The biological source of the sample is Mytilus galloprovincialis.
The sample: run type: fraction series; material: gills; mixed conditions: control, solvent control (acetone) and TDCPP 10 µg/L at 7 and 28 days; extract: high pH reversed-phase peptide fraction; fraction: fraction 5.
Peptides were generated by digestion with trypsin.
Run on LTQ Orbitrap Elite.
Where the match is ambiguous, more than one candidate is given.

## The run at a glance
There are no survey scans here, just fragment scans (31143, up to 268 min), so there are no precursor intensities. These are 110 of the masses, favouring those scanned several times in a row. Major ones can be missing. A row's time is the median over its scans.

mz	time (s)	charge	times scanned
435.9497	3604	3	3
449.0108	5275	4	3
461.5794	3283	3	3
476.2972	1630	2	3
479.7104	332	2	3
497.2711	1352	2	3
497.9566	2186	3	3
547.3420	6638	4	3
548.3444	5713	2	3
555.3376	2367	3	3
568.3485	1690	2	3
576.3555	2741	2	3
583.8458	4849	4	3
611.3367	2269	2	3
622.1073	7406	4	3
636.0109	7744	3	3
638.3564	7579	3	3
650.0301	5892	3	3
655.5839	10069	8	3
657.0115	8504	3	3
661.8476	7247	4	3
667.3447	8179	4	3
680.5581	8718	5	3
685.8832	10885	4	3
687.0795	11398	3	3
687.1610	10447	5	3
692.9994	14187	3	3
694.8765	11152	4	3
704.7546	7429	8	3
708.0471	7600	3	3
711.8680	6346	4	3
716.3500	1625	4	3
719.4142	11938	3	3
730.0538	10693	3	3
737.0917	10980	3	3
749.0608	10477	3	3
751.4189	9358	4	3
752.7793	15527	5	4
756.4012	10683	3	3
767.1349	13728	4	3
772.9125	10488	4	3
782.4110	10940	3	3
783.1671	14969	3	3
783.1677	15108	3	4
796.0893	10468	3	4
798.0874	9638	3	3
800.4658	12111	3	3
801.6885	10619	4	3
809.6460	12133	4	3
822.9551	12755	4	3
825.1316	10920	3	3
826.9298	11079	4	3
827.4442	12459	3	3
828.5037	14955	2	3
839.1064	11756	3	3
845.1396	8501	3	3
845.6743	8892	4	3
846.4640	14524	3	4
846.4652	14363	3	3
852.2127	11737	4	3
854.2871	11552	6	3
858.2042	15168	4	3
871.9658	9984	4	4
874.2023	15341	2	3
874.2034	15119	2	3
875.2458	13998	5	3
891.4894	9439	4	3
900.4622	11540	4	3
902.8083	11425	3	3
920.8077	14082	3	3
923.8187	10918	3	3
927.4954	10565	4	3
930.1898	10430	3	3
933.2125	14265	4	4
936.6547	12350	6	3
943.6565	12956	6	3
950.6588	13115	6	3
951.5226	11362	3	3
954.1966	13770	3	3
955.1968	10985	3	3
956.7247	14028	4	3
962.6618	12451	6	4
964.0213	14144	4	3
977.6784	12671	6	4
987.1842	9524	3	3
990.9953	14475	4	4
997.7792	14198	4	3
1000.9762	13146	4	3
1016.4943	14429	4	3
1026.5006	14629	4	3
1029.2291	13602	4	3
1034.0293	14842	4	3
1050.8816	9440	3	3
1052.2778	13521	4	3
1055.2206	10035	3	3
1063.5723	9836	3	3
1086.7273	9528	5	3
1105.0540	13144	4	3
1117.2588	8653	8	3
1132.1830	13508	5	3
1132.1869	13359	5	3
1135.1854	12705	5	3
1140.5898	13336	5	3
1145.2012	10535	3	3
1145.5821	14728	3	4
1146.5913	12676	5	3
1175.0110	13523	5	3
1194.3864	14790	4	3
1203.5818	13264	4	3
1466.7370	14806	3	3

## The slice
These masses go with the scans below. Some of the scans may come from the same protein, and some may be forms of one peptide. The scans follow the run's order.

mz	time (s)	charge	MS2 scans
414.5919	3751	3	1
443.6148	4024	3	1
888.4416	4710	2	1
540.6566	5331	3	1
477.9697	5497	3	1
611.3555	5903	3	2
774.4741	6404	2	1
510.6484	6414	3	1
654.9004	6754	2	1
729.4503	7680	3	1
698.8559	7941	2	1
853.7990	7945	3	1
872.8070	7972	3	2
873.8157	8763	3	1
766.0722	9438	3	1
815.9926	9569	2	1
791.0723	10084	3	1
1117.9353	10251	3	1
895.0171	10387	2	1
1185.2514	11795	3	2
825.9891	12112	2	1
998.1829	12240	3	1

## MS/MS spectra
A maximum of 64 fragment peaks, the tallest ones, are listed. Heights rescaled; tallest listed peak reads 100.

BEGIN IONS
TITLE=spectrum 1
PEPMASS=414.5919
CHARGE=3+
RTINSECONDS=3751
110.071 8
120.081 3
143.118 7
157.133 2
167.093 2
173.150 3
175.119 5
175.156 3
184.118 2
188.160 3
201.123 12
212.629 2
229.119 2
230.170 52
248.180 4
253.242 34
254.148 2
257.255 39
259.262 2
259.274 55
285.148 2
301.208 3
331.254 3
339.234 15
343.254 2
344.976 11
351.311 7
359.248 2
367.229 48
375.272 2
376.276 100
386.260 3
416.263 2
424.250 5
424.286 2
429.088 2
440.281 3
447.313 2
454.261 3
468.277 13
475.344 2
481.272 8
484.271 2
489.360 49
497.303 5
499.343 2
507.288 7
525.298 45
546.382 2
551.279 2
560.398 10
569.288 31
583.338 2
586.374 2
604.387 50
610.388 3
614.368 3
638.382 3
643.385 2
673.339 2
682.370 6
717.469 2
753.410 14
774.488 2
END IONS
Possible peptides: {"(+229.16)-HTGIDIK(+229.16)": "90%"}
Protein: Integrin-linked kinase (MGAL_10B056091, A0A8B6DHU9)
Ion assignments: 376.276 = y1; 230.170 = intact tag; 604.387 = y3; 489.360 = y2; 367.229 = b1; 525.298 = b3; 339.234 = a1; 753.410 = b5; 468.277 = b2; 201.123 = internal ID-CO; 110.071 = Imm-H; 507.288 = b3-H2O; 497.303 = a3; 440.281 = a2; 638.382 = b4; 610.388 = a4; 184.118 = b1 2+; 586.374 = y3-H2O; 717.469 = y4; 359.248 = y1-NH3; 229.119 = internal ID; 254.148 = b3-H2O 2+; 774.488 = y5

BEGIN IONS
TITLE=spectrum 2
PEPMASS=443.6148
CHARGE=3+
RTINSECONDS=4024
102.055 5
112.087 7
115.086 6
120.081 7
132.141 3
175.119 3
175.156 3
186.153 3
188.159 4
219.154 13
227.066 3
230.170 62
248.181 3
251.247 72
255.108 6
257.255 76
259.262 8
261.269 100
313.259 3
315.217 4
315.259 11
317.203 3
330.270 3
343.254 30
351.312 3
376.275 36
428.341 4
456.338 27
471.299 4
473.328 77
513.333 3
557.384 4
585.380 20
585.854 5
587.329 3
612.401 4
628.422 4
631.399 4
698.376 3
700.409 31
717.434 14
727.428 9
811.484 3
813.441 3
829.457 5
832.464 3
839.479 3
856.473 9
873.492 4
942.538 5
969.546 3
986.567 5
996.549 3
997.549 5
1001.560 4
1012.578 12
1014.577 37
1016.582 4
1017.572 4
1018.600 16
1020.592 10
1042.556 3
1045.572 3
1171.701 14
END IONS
Possible peptides: {"(+229.16)-LIEDRPK(+229.16)": "99%"}
Protein: Splicing factor, arginine/serine-rich 4/5/6 (MGAL_10B026846, A0A8B6FT90)
Ion assignments: 473.328 = y2; 230.170 = intact tag; 376.275 = y1; 700.409 = b4; 343.254 = b1; 456.338 = b2; 585.380 = b3; 315.259 = a1; 727.428 = y4-NH3; 856.473 = y5-NH3; 112.087 = Imm-R-NH3; 102.055 = Imm-E; 428.341 = a2; 612.401 = y3-NH3; 315.217 = y3 2+; 873.492 = y5; 557.384 = a3; 839.479 = b5-NH3

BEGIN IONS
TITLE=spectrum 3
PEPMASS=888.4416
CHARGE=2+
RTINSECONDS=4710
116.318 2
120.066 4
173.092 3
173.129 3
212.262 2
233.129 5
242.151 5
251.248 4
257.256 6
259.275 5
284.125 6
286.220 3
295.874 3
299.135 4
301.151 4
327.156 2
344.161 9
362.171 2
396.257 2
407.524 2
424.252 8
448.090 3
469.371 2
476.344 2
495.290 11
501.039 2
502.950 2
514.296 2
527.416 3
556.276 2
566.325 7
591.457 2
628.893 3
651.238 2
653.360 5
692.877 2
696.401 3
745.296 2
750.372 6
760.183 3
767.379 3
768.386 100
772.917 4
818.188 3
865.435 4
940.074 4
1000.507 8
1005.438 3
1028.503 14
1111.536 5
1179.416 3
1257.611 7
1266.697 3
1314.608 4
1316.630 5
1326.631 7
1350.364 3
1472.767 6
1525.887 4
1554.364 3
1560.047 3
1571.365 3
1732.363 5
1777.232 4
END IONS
Possible peptides: {"(+229.16)-GHAASDPYTAGSLQAT": "99%"}
Protein: Putative C1q domain containing protein MgC1q8 (MgC1q8, F0V445)
Ion assignments: 768.386 = b6; 1028.503 = b8; 495.290 = b3; 344.161 = internal PYT-H2O; 424.252 = b2; 1000.507 = a8; 1326.631 = b12-H2O; 566.325 = b4; 1257.611 = b11; 750.372 = b6-H2O; 653.360 = b5; 1111.536 = b9-H2O; 242.151 = internal LQ; 301.151 = y3-H2O; 865.435 = b7; 120.066 = y1; 173.092 = y2-H2O; 396.257 = a2; 556.276 = b9-H2O 2+; 362.171 = internal PYT

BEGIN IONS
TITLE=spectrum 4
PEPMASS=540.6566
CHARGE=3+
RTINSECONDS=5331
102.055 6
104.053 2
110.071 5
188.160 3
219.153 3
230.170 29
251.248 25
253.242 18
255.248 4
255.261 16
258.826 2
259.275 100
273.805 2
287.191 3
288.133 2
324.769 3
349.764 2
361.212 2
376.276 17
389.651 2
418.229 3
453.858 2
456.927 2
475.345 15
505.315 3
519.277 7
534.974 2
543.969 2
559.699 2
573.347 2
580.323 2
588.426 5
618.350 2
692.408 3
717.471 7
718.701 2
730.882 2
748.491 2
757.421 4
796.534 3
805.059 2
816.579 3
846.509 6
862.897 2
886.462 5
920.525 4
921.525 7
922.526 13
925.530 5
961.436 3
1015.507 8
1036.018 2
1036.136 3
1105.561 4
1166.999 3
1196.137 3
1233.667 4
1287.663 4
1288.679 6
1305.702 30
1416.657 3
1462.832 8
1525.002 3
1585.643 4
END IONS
Possible peptides: {"(+229.16)-GMTVREELVK(+229.16)": "99%"}
Protein: Apextrin C-terminal domain-containing protein (AM593_05887, A0A3L5TUU9)
Ion assignments: 230.170 = intact tag; 376.276 = y1; 475.345 = y2; 1015.507 = b7-NH3; 519.277 = b3; 717.471 = y4; 102.055 = Imm-E; 846.509 = y5; 886.462 = b6-NH3; 588.426 = y3; 757.421 = b5-NH3; 287.191 = b1; 418.229 = b2; 534.974 = precursor-NH3 3+; 618.350 = b4; 104.053 = Imm-M

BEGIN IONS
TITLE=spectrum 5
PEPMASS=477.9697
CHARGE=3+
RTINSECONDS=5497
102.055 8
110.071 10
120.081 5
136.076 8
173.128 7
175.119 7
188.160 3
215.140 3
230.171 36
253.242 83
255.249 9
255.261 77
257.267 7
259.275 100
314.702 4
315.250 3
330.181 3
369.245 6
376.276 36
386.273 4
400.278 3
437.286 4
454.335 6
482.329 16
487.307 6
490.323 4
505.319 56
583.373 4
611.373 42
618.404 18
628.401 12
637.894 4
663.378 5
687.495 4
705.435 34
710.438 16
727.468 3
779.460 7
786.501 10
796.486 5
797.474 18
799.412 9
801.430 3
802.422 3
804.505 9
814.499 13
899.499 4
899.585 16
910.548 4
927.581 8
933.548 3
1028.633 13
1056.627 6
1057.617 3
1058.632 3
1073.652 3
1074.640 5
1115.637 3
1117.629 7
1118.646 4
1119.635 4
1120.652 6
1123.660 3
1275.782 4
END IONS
Possible peptides: {"(+229.16)-RIEVSLEK(+229.16)": "99%"}
Protein: C1q domain-containing protein (MGAL_10B058542, A0A8B6DVP0)
Ion assignments: 505.319 = y2; 611.373 = b3-NH3; 376.276 = y1; 230.171 = intact tag; 705.435 = y4; 797.474 = b5-NH3; 618.404 = y3; 710.438 = b4-NH3; 482.329 = b2-NH3; 899.585 = a6; 814.499 = b5; 1028.633 = a7; 628.401 = b3; 786.501 = y5-H2O; 804.505 = y5; 102.055 = Imm-E; 927.581 = b6; 487.307 = y2-H2O; 1056.627 = b7; 796.486 = b5-H2O; 386.273 = b1; 314.702 = b3 2+; 727.468 = b4; 933.548 = y6

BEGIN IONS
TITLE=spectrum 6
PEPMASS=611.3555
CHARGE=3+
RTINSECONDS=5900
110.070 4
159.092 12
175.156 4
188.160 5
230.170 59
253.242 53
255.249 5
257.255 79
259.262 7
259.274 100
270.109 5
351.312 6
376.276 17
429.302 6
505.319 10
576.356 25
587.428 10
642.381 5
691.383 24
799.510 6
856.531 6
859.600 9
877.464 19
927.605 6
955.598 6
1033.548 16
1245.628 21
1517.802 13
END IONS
Possible peptides: {"(+229.16)-K(+229.16)PDGVWDAEK(+229.16)": "99%"}
Protein: Selenium-binding protein 1 (MGAL_10B044391, A0A8B6CP85)
Ion assignments: 230.170 = intact tag; 576.356 = y3; 691.383 = y4; 1245.628 = y9; 877.464 = y5; 376.276 = y1; 1033.548 = y7; 159.092 = Imm-W; 587.428 = b1; 505.319 = y2; 799.510 = b3; 927.605 = a5; 955.598 = b5; 856.531 = b4; 270.109 = internal PDG

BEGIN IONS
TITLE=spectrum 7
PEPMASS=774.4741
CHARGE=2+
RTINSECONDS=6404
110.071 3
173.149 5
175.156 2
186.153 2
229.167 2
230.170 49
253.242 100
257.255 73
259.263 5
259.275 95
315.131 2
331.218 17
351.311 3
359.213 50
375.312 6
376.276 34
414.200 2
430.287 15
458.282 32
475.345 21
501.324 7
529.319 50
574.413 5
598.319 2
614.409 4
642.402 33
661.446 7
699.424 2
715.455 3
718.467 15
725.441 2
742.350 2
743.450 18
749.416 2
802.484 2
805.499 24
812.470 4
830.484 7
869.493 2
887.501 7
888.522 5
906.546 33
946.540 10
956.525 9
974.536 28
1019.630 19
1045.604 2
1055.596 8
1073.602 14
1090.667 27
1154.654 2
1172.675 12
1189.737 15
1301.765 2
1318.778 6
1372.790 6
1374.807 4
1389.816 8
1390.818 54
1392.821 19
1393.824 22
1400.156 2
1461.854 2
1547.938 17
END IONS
Possible peptides: {"(+229.16)-EVALTSGSVVK(+229.16)": "99%"}
Protein: Putative C1q domain containing protein MgC1q8 (MgC1q8, F0V445)
Ion assignments: 529.319 = b3; 359.213 = b1; 230.170 = intact tag; 376.276 = y1; 642.402 = b4; 906.546 = y7; 458.282 = b2; 974.536 = b8; 1090.667 = y9; 805.499 = y6; 475.345 = y2; 1019.630 = y8; 743.450 = b5; 1547.938 = precursor; 331.218 = a1; 430.287 = a2; 718.467 = y5; 1189.737 = y10; 1073.602 = b9; 1172.675 = b10; 946.540 = a8; 956.525 = b8-H2O; 1055.596 = b9-H2O; 830.484 = b6; 661.446 = y4; 887.501 = b7; 501.324 = a3; 574.413 = y3; 614.409 = a4; 812.470 = b6-H2O; 715.455 = a5; 1045.604 = a9; 725.441 = b5-H2O; 802.484 = a6; 869.493 = b7-H2O; 1154.654 = b10-H2O

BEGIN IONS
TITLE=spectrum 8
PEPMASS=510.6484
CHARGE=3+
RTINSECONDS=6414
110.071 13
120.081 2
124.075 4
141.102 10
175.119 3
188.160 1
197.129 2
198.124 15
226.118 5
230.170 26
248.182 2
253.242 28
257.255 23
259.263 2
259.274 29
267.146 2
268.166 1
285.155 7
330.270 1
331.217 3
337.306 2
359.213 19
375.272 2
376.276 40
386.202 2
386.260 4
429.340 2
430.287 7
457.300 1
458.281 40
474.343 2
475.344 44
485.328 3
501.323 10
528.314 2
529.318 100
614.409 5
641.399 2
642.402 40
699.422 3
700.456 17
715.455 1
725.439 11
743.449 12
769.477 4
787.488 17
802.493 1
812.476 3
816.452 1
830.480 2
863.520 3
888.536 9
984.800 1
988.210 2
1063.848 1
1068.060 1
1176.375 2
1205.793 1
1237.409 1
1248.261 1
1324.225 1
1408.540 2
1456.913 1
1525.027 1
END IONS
Compared with scan 7, this peptide measures about 18.01 Da lighter. Recurring here: that scan's b1, b2, b3, b4, b5, b6, y1 and y2. Moved by the same mass: scan 7's y5 to 700.456, y6 to 787.488, y7 to 888.536.
Possible peptides: {"(+229.16)-EVALTSGS(-18.01)VVK(+229.16)": "85%"}
Protein: Putative C1q domain containing protein MgC1q8 (MgC1q8, F0V445)
Ion assignments: 529.318 = b3; 475.344 = y2; 376.276 = y1; 642.402 = b4; 458.281 = b2; 230.170 = intact tag; 359.213 = b1; 787.488 = y6; 700.456 = y5; 743.449 = b5; 725.439 = b5-H2O; 888.536 = y7; 430.287 = a2; 614.409 = a4; 226.118 = internal GS(-18.01)V; 769.477 = y6-H2O; 331.217 = a1; 812.476 = b6-H2O; 830.480 = b6; 528.314 = y9-NH3 2+; 268.166 = internal S(-18.01)VV; 715.455 = a5

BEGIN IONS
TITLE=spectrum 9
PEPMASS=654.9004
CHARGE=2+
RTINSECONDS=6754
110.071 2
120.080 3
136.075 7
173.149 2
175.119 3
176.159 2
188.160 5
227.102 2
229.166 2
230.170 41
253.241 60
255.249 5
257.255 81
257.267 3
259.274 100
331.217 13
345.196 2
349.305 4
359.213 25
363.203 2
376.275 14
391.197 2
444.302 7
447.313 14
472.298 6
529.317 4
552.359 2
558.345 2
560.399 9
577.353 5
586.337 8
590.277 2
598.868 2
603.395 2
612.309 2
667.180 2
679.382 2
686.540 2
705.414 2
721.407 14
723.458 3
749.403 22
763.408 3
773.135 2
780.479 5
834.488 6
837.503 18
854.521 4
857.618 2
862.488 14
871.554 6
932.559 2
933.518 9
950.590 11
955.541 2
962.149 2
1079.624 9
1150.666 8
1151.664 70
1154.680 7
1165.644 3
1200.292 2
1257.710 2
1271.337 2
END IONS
Possible peptides: {"(+229.16)-EIGGYLAK(+229.16)": "99%"}
Protein: Aggrecan protein core (AM593_08384, A0A3L5TT23)
Ion assignments: 230.170 = intact tag; 359.213 = b1; 749.403 = b5; 837.503 = y6; 862.488 = b6; 721.407 = a5; 447.313 = y2; 376.275 = y1; 331.217 = a1; 950.590 = y7; 933.518 = b7; 560.399 = y3; 586.337 = b4; 136.075 = Imm-Y; 444.302 = a2; 834.488 = a6; 472.298 = b2; 780.479 = y5; 529.317 = b3; 723.458 = y4; 391.197 = internal IGGY; 558.345 = a4

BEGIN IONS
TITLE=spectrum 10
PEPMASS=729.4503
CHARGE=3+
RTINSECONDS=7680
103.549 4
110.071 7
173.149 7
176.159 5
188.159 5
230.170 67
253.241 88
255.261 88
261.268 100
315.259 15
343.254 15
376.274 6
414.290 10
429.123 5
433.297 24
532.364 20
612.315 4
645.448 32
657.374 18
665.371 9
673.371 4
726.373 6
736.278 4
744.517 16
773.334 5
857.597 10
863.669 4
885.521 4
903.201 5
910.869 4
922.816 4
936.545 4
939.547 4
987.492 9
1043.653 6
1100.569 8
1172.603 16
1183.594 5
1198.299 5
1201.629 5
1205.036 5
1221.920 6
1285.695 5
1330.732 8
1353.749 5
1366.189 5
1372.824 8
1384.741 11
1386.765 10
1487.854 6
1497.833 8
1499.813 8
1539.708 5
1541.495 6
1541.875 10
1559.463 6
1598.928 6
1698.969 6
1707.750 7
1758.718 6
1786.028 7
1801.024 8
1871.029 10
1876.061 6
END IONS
Possible peptides: {"(+229.16)-IAQDEK(+229.16)ADIVIVGK(+229.16)": "99%"}
Protein: Electron transfer flavoprotein subunit beta (MGAL_10B014513, A0A8B6FWX7)
Ion assignments: 230.170 = intact tag; 645.448 = y4; 433.297 = y2; 532.364 = y3; 657.374 = b4; 744.517 = y5; 315.259 = a1; 343.254 = b1; 857.597 = y6; 1541.875 = b10; 414.290 = b2; 665.371 = b8 2+; 376.274 = y1; 1043.653 = y8; 673.371 = internal DEK(+229.16)A

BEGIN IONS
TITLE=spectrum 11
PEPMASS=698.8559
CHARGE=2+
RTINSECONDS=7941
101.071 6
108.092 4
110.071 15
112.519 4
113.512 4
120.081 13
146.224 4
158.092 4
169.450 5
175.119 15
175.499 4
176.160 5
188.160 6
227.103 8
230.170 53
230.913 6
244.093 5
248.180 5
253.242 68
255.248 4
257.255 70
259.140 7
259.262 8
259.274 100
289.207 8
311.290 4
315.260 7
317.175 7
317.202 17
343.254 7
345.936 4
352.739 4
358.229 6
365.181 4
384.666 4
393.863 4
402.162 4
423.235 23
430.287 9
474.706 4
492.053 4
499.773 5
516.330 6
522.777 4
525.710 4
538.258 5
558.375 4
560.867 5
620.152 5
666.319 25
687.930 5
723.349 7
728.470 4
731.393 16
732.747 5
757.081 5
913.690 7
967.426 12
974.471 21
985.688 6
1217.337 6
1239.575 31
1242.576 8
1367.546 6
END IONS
Possible peptides: {"(+229.16)-SIWDQDFTR": "99%"}
Protein: VWFA domain-containing protein (MGAL_10B022717, A0A8B6CQI1)
Ion assignments: 230.170 = intact tag; 666.319 = y5; 423.235 = y3; 974.471 = b6; 317.202 = b1; 731.393 = b4; 175.119 = y1; 120.081 = Imm-F; 967.426 = y7; 430.287 = b2; 289.207 = a1; 259.140 = y2-NH3; 101.071 = Imm-Q; 538.258 = y4; 158.092 = y1-NH3

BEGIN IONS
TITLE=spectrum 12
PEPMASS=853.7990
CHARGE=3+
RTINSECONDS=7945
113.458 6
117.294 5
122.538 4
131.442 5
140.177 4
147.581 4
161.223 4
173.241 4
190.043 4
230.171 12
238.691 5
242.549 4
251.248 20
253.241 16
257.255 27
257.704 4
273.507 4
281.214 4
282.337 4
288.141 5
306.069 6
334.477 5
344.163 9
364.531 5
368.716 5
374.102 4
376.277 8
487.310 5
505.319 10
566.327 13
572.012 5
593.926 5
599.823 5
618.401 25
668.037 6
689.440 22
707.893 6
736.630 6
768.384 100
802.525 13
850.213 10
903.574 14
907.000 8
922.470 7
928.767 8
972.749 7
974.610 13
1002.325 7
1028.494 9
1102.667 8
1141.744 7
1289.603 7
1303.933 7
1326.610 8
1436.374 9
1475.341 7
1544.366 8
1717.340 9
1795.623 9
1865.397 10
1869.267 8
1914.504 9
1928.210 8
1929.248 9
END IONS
Relative to scan 3, the neutral mass is about 783.51 Da heavier. Recurring here: that scan's b4, b6 and b8. Shifted by that mass: that scan's y1 to 903.574 (y6 here).
Possible peptides: {"(+229.16)-GHAASDPYTAGSLQATLALEK(+229.16)": "99%"}
Protein: Putative C1q domain containing protein MgC1q8 (MgC1q8, F0V445)
Ion assignments: 768.384 = b6; 618.401 = y3; 689.440 = y4; 903.574 = y6; 566.327 = b4; 974.610 = y7; 802.525 = y5; 230.171 = intact tag; 505.319 = y2; 1028.494 = b8; 376.277 = y1; 1102.667 = y8; 487.310 = y2-H2O

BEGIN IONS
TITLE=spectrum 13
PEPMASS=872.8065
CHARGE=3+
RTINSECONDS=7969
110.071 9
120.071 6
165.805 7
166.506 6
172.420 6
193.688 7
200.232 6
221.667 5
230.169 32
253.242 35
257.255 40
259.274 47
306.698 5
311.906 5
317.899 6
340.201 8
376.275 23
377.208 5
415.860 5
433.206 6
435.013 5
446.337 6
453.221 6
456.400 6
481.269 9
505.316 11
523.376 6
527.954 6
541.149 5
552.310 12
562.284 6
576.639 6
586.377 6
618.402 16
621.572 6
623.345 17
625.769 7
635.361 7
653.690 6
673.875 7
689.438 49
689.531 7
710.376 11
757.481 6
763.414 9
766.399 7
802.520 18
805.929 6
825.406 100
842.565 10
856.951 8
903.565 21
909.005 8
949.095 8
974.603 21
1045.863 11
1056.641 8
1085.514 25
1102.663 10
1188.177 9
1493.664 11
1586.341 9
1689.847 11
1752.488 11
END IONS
Against scan 12, this peptide measures about 57.02 Da heavier. Shared peaks include that scan's y1, y2, y3, y4, y5, y6, y7 and y8. Moved by the same mass: that scan's b4 to 623.345, b6 to 825.406, b8 to 1085.514.
Possible peptides: {"(+229.16)-GH(+57.02)AASDPYTAGSLQATLALEK(+229.16)": "75%"}
Protein: Putative C1q domain containing protein MgC1q8 (MgC1q8, F0V445), if the peptide is right
Ion assignments: 825.406 = b6; 689.438 = y4; 230.169 = intact tag; 1085.514 = b8; 376.275 = y1; 974.603 = y7; 903.565 = y6; 802.520 = y5; 623.345 = b4; 618.402 = y3; 552.310 = b3; 505.316 = y2; 710.376 = b5; 1102.663 = y8; 110.071 = Imm-H; 481.269 = b2; 433.206 = internal PYTA

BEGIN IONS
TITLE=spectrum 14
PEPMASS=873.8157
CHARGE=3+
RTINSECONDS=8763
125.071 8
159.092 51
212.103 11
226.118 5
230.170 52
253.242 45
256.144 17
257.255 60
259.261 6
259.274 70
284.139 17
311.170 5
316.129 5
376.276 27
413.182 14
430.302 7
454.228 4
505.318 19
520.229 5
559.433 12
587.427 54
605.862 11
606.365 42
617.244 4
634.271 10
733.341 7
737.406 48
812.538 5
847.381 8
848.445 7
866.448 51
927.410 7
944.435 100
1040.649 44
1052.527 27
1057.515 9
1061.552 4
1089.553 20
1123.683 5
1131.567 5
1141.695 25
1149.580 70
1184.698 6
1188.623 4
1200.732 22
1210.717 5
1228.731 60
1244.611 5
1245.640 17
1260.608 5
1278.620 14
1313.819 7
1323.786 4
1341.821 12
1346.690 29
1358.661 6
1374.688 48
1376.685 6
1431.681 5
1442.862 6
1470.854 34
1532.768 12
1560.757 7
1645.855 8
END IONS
Possible peptides: {"(+229.16)-K(+229.16)PQLDTSIEPWEMTEK(+229.16)": "99%"}
Protein: Selenium-binding protein 1 (MGAL_10B044391, A0A8B6CP85)
Ion assignments: 1149.580 = y7; 1228.731 = b7; 587.427 = b1; 230.170 = intact tag; 866.448 = y5; 159.092 = Imm-W; 737.406 = y4; 1374.688 = y9-NH3; 1040.649 = b5; 606.365 = y3; 1470.854 = b9; 376.276 = y1; 1052.527 = y6; 1141.695 = b6; 1200.732 = a7; 505.318 = y2; 256.144 = internal PW-CO; 284.139 = internal PW; 413.182 = internal EPW; 1278.620 = y8; 559.433 = a1; 1341.821 = b8; 605.862 = b7-H2O 2+; 848.445 = y5-H2O; 1313.819 = a8; 1442.862 = a9; 1210.717 = b7-H2O; 1260.608 = y8-H2O; 316.129 = internal WE; 226.118 = internal PQ; 1123.683 = b6-H2O; 1131.567 = y7-H2O; 812.538 = b3; 454.228 = internal PQLD
Another precursor seems to contribute: (+229.16)-RWEATSEVGEWIPNVNAGGC(+57.02)R, charge 3, m/z 873.10; its peaks: 520.229 = y5; 634.271 = y6; 733.341 = y7; 847.381 = y8; 944.435 = y9; 1057.515 = y10; 1089.553 = b7; 1188.623 = b8; 1245.640 = b9; 1560.757 = b11

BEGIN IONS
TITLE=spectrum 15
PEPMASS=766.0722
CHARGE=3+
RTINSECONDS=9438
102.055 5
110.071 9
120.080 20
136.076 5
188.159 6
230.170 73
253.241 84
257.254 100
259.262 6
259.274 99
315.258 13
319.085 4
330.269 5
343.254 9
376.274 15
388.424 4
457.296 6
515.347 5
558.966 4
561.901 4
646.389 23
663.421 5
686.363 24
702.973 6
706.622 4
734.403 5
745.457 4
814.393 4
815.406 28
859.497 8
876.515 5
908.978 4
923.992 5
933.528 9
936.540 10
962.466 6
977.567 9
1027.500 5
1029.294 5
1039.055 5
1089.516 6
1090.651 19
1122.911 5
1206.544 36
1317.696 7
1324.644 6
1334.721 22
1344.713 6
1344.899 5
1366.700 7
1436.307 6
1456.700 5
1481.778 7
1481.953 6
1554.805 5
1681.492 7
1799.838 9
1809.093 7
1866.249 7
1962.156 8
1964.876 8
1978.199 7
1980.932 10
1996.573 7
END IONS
Possible peptides: {"(+229.16)-INNDEFEDLTNVMRK(+229.16)": "99%"}
Protein: Putative C1q domain containing protein MgC1q8 (MgC1q8, F0V445)
Ion assignments: 230.170 = intact tag; 1206.544 = b8; 815.406 = b5; 686.363 = b4; 646.389 = y3-NH3; 1334.721 = y9; 120.080 = Imm-F; 1090.651 = y7; 376.274 = y1; 315.258 = a1; 343.254 = b1; 977.567 = y6; 859.497 = y5-NH3; 1317.696 = y9-NH3; 1481.778 = y10; 962.466 = b6; 457.296 = b2; 102.055 = Imm-E; 515.347 = y2-NH3; 876.515 = y5; 663.421 = y3; 745.457 = y4-NH3

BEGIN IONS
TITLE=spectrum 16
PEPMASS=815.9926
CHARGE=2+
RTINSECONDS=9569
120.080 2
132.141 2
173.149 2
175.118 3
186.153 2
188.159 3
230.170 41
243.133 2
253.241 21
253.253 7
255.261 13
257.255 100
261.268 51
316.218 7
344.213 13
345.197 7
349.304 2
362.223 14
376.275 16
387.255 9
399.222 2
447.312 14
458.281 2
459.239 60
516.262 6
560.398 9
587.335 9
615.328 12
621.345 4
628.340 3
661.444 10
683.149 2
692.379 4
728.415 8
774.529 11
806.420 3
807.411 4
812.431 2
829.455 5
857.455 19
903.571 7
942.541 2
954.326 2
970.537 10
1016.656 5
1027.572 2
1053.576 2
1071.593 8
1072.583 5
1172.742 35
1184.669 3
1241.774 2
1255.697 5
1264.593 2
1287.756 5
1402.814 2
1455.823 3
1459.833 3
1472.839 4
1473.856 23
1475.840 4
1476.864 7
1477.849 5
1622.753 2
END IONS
Possible peptides: {"(+229.16)-NN(+0.98)GVLELTLAK(+229.16)": "99%"}
Protein: Putative C1q domain containing protein MgC1q8 (MgC1q8, F0V445)
Ion assignments: 459.239 = b2; 230.170 = intact tag; 1172.742 = y9; 857.455 = b6; 376.275 = y1; 447.312 = y2; 344.213 = b1; 615.328 = b4; 774.529 = y5; 661.444 = y4; 970.537 = b7; 560.398 = y3; 587.335 = a4; 1071.593 = b8; 728.415 = b5; 903.571 = y6; 316.218 = a1; 516.262 = b3; 1016.656 = y7; 829.455 = a6; 1255.697 = b10; 1184.669 = b9; 942.541 = a7; 243.133 = internal LE; 399.222 = internal GVLE; 1053.576 = b8-H2O

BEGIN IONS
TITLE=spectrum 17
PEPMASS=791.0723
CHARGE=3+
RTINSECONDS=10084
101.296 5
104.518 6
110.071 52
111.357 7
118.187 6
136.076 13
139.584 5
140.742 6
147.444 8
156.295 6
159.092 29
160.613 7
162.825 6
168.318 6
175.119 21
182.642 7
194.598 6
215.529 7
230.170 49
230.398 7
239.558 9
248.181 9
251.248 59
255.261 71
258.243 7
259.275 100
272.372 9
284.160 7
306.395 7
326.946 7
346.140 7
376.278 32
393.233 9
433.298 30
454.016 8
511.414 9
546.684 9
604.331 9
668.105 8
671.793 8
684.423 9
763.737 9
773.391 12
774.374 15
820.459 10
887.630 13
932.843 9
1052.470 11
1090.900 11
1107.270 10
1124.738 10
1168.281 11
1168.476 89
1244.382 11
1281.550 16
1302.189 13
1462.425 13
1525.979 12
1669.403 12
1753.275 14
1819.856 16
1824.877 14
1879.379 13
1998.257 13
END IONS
Possible peptides: {"(+229.16)-YPGGDC(+57.02)SSDIWLASTVGK(+229.16)": "90%"}
Protein: Selenium-binding protein 1 (MGAL_10B044391, A0A8B6CP85)
Ion assignments: 1168.476 = b9; 230.170 = intact tag; 376.278 = y1; 433.298 = y2; 159.092 = Imm-W; 1281.550 = b10; 1824.877 = y15; 136.076 = Imm-Y; 604.331 = b4; 393.233 = b1

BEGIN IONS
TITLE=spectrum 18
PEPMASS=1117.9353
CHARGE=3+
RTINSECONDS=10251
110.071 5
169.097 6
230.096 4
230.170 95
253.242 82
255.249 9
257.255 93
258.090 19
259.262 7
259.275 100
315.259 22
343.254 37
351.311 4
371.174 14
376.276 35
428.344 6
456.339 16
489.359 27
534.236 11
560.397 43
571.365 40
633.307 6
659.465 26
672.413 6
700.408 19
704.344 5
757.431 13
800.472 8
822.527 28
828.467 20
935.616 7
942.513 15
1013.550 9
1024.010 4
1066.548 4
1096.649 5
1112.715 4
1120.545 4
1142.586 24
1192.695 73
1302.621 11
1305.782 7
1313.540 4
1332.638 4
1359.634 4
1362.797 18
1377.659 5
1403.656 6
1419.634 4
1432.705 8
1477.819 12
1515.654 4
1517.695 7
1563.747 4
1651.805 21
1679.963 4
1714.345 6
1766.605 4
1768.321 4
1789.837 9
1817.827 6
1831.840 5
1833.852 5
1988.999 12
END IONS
Possible peptides: {"(+229.16)-LIDEGANAEC(+57.02)TNK(+229.16)DGLPC(+57.02)IYVAIK(+229.16)": "99%"}
Protein: GH29D-like beta-sandwich domain-containing protein (MGAL_10B052895, A0A8B6BV77)
Ion assignments: 230.170 = intact tag; 1192.695 = y8; 560.397 = y3; 571.365 = b3; 343.254 = b1; 376.276 = y1; 822.527 = y5; 489.359 = y2; 659.465 = y4; 1142.586 = b9; 315.259 = a1; 828.467 = b6; 700.408 = b4; 258.090 = internal PC(+57.02); 1362.797 = y10; 456.339 = b2; 942.513 = b7; 371.174 = internal LPC(+57.02); 757.431 = b5; 1477.819 = y11; 534.236 = internal PC(+57.02)IY; 1302.621 = b10; 1013.550 = b8; 800.472 = a6; 1305.782 = y9; 1517.695 = b12; 935.616 = y6; 428.344 = a2; 672.413 = a4; 1403.656 = b11; 633.307 = internal PC(+57.02)IYV; 704.344 = internal PC(+57.02)IYVA; 1024.010 = b15 2+; 230.096 = internal PC(+57.02)-CO

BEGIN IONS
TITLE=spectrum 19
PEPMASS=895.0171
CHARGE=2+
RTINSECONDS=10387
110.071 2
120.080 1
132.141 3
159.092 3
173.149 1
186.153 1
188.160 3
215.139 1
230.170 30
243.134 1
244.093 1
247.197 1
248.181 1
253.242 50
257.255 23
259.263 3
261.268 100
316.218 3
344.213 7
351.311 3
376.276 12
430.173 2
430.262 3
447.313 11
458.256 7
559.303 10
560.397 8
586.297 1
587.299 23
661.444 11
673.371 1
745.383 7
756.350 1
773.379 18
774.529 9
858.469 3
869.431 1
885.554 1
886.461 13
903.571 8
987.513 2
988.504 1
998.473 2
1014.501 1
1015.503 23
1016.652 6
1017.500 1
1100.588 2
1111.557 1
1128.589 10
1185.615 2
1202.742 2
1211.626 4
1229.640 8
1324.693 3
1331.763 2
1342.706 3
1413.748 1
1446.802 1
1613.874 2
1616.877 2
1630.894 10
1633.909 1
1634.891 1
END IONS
Possible peptides: {"(+229.16)-NNEWLELTLAK(+229.16)": "99%"}
Protein: a variant or close relative of Putative C1q domain containing protein MgC1q8 (MgC1q8, F0V445)
Ion assignments: 230.170 = intact tag; 587.299 = b3; 1015.503 = b6; 773.379 = b4; 886.461 = b5; 376.276 = y1; 447.313 = y2; 661.444 = y4; 1128.589 = b7; 559.303 = a3; 774.529 = y5; 560.397 = y3; 903.571 = y6; 1229.640 = b8; 745.383 = a4; 344.213 = b1; 458.256 = b2; 1016.652 = y7; 1211.626 = b8-H2O; 316.218 = a1; 858.469 = a5; 159.092 = Imm-W; 430.262 = a2; 987.513 = a6; 1202.742 = y8; 430.173 = internal NEW; 998.473 = b6-NH3; 1100.588 = a7; 756.350 = b4-NH3; 243.134 = internal LE; 244.093 = internal NE; 1413.748 = b10; 215.139 = internal LT; 869.431 = b5-NH3; 885.554 = y6-H2O; 1111.557 = b7-NH3

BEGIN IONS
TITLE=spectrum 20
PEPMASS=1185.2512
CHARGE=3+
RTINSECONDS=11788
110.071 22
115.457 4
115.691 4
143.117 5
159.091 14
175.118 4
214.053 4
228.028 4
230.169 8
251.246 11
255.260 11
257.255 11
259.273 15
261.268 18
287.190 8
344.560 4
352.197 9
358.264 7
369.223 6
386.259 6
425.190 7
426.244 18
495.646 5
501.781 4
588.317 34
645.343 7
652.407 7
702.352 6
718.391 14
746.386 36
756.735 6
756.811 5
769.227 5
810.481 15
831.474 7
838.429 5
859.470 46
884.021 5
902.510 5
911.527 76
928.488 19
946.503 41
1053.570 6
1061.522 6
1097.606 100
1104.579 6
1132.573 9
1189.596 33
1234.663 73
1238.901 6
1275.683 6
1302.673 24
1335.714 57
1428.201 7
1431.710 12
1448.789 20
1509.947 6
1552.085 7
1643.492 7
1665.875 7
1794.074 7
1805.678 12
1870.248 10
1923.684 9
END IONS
Possible peptides: {"(+229.16)-GVSDGTISWGLENDDDNTLTHWTGTIIGPPR": "99%"}
Protein: Ubiquitin-conjugating enzyme E2 variant (MGAL_10B066511, A0A8B6C1D1)
Ion assignments: 1097.606 = y10; 911.527 = y9; 1234.663 = y11; 1335.714 = y12; 859.470 = b7; 946.503 = b8; 746.386 = b6; 588.317 = b4; 1189.596 = b10; 1302.673 = b11; 110.071 = Imm-H; 1448.789 = y13; 928.488 = b8-H2O; 426.244 = y4; 810.481 = y8; 718.391 = a6; 159.091 = Imm-W; 352.197 = y3-NH3; 1132.573 = b9; 230.169 = intact tag; 287.190 = b1; 652.407 = y6; 645.343 = b5; 358.264 = a2; 831.474 = a7; 425.190 = internal THW; 386.259 = b2; 1104.579 = a9; 369.223 = y3; 175.118 = y1

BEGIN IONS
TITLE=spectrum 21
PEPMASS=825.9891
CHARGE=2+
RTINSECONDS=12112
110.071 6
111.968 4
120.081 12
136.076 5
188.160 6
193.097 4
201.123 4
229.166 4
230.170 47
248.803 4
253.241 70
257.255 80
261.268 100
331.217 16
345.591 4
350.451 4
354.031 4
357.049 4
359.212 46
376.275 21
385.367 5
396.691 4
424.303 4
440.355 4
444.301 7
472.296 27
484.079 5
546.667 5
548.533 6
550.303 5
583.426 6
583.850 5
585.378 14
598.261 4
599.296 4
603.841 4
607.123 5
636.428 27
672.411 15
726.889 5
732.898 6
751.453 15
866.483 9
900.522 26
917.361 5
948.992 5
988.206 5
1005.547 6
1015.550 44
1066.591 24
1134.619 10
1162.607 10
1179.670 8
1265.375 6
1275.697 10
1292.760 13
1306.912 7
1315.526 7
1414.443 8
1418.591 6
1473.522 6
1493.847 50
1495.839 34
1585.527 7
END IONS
Possible peptides: {"(+229.16)-EILSLDDFLK(+229.16)": "99%"}
Protein: Pre-mRNA-processing factor 39 (MGAL_10B057506, A0A8B6HN19)
Ion assignments: 230.170 = intact tag; 359.212 = b1; 1015.550 = b7; 472.296 = b2; 636.428 = y3; 900.522 = b6; 1066.591 = y7; 376.275 = y1; 331.217 = a1; 751.453 = y4; 672.411 = b4; 585.378 = b3; 1292.760 = y9; 120.081 = Imm-F; 1162.607 = b8; 1134.619 = a8; 1275.697 = b9; 866.483 = y5; 1179.670 = y8; 444.301 = a2

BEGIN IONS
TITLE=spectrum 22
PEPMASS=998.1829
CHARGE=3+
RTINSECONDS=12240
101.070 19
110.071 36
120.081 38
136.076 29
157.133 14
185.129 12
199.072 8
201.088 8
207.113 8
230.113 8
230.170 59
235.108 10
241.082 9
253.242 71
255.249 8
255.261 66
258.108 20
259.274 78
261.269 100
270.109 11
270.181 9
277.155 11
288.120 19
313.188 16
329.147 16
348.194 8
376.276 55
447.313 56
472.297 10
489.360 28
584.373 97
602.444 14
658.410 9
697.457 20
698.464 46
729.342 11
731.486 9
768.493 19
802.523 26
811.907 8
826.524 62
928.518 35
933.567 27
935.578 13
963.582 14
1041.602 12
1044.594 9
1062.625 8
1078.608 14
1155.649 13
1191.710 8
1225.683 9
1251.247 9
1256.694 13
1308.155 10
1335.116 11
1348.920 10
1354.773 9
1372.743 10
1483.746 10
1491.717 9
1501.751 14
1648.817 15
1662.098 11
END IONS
Possible peptides: {"(+229.16)-IEIIQHDQADNDFYQMAELLK(+229.16)": "90%"}
Protein: Sorting nexin-2 (MGAL_10B019760, A0A8B6DEG7)
Ion assignments: 826.524 = b5; 230.170 = intact tag; 376.276 = y1; 698.464 = b4; 120.081 = Imm-F; 110.071 = Imm-H; 136.076 = Imm-Y; 489.360 = y2; 933.567 = y6; 802.523 = y5; 101.070 = Imm-Q; 1078.608 = b7; 963.582 = b6; 602.444 = y3; 472.297 = b2; 731.486 = y4; 1044.594 = y7-NH3

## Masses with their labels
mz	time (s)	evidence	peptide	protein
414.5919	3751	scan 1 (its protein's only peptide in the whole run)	(+229.16)-HTGIDIK(+229.16)	Integrin-linked kinase (A0A8B6DHU9) (rests on one peptide)
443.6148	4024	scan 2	(+229.16)-LIEDRPK(+229.16)	Splicing factor, arginine/serine-rich 4/5/6 (A0A8B6FT90)
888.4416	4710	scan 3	(+229.16)-GHAASDPYTAGSLQAT	MgC1q8
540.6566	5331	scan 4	(+229.16)-GMTVREELVK(+229.16)	Apextrin C-terminal domain-containing protein (A0A3L5TUU9)
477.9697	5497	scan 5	(+229.16)-RIEVSLEK(+229.16)	C1q domain-containing protein (A0A8B6DVP0)
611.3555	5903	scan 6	(+229.16)-K(+229.16)PDGVWDAEK(+229.16)	Selenium-binding protein 1 (A0A8B6CP85)
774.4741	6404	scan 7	(+229.16)-EVALTSGSVVK(+229.16)	MgC1q8
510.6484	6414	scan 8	(+229.16)-EVALTSGS(-18.01)VVK(+229.16)	MgC1q8
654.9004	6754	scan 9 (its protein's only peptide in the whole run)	(+229.16)-EIGGYLAK(+229.16)	Aggrecan protein core (A0A3L5TT23) (rests on one peptide)
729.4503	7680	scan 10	(+229.16)-IAQDEK(+229.16)ADIVIVGK(+229.16)	Electron transfer flavoprotein subunit beta (A0A8B6FWX7)
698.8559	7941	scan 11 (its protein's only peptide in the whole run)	(+229.16)-SIWDQDFTR	VWFA domain-containing protein (A0A8B6CQI1) (rests on one peptide)
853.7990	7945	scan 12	(+229.16)-GHAASDPYTAGSLQATLALEK(+229.16)	MgC1q8
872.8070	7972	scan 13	(+229.16)-GH(+57.02)AASDPYTAGSLQATLALEK(+229.16) (uncertain)	MgC1q8, if the peptide is right
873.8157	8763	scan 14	(+229.16)-K(+229.16)PQLDTSIEPWEMTEK(+229.16)	Selenium-binding protein 1 (A0A8B6CP85)
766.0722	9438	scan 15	(+229.16)-INNDEFEDLTNVMRK(+229.16)	MgC1q8
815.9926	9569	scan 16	(+229.16)-NN(+0.98)GVLELTLAK(+229.16)	MgC1q8
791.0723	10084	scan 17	(+229.16)-YPGGDC(+57.02)SSDIWLASTVGK(+229.16)	Selenium-binding protein 1 (A0A8B6CP85)
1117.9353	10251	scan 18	(+229.16)-LIDEGANAEC(+57.02)TNK(+229.16)DGLPC(+57.02)IYVAIK(+229.16)	GH29D-like beta-sandwich domain-containing protein (A0A8B6BV77)
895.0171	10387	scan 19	(+229.16)-NNEWLELTLAK(+229.16)	a variant or close relative of MgC1q8
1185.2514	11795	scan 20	(+229.16)-GVSDGTISWGLENDDDNTLTHWTGTIIGPPR	Ubiquitin-conjugating enzyme E2 variant (A0A8B6C1D1)
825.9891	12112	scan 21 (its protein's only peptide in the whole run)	(+229.16)-EILSLDDFLK(+229.16)	Pre-mRNA-processing factor 39 (A0A8B6HN19) (rests on one peptide)
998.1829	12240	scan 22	(+229.16)-IEIIQHDQADNDFYQMAELLK(+229.16)	Sorting nexin-2 (A0A8B6DEG7)

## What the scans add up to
- Scans 3, 7, 8, 12, 15, 16 and 19: 6 peptides of Putative C1q domain containing protein MgC1q8 (MgC1q8, F0V445) or of its close relatives. Scan 13 may belong here too.
- Scans 6, 14 and 17: 3 peptides of Selenium-binding protein 1 (MGAL_10B044391, A0A8B6CP85). These scans cover residues 114-129, 278-287 and 459-476 of its 479 residues.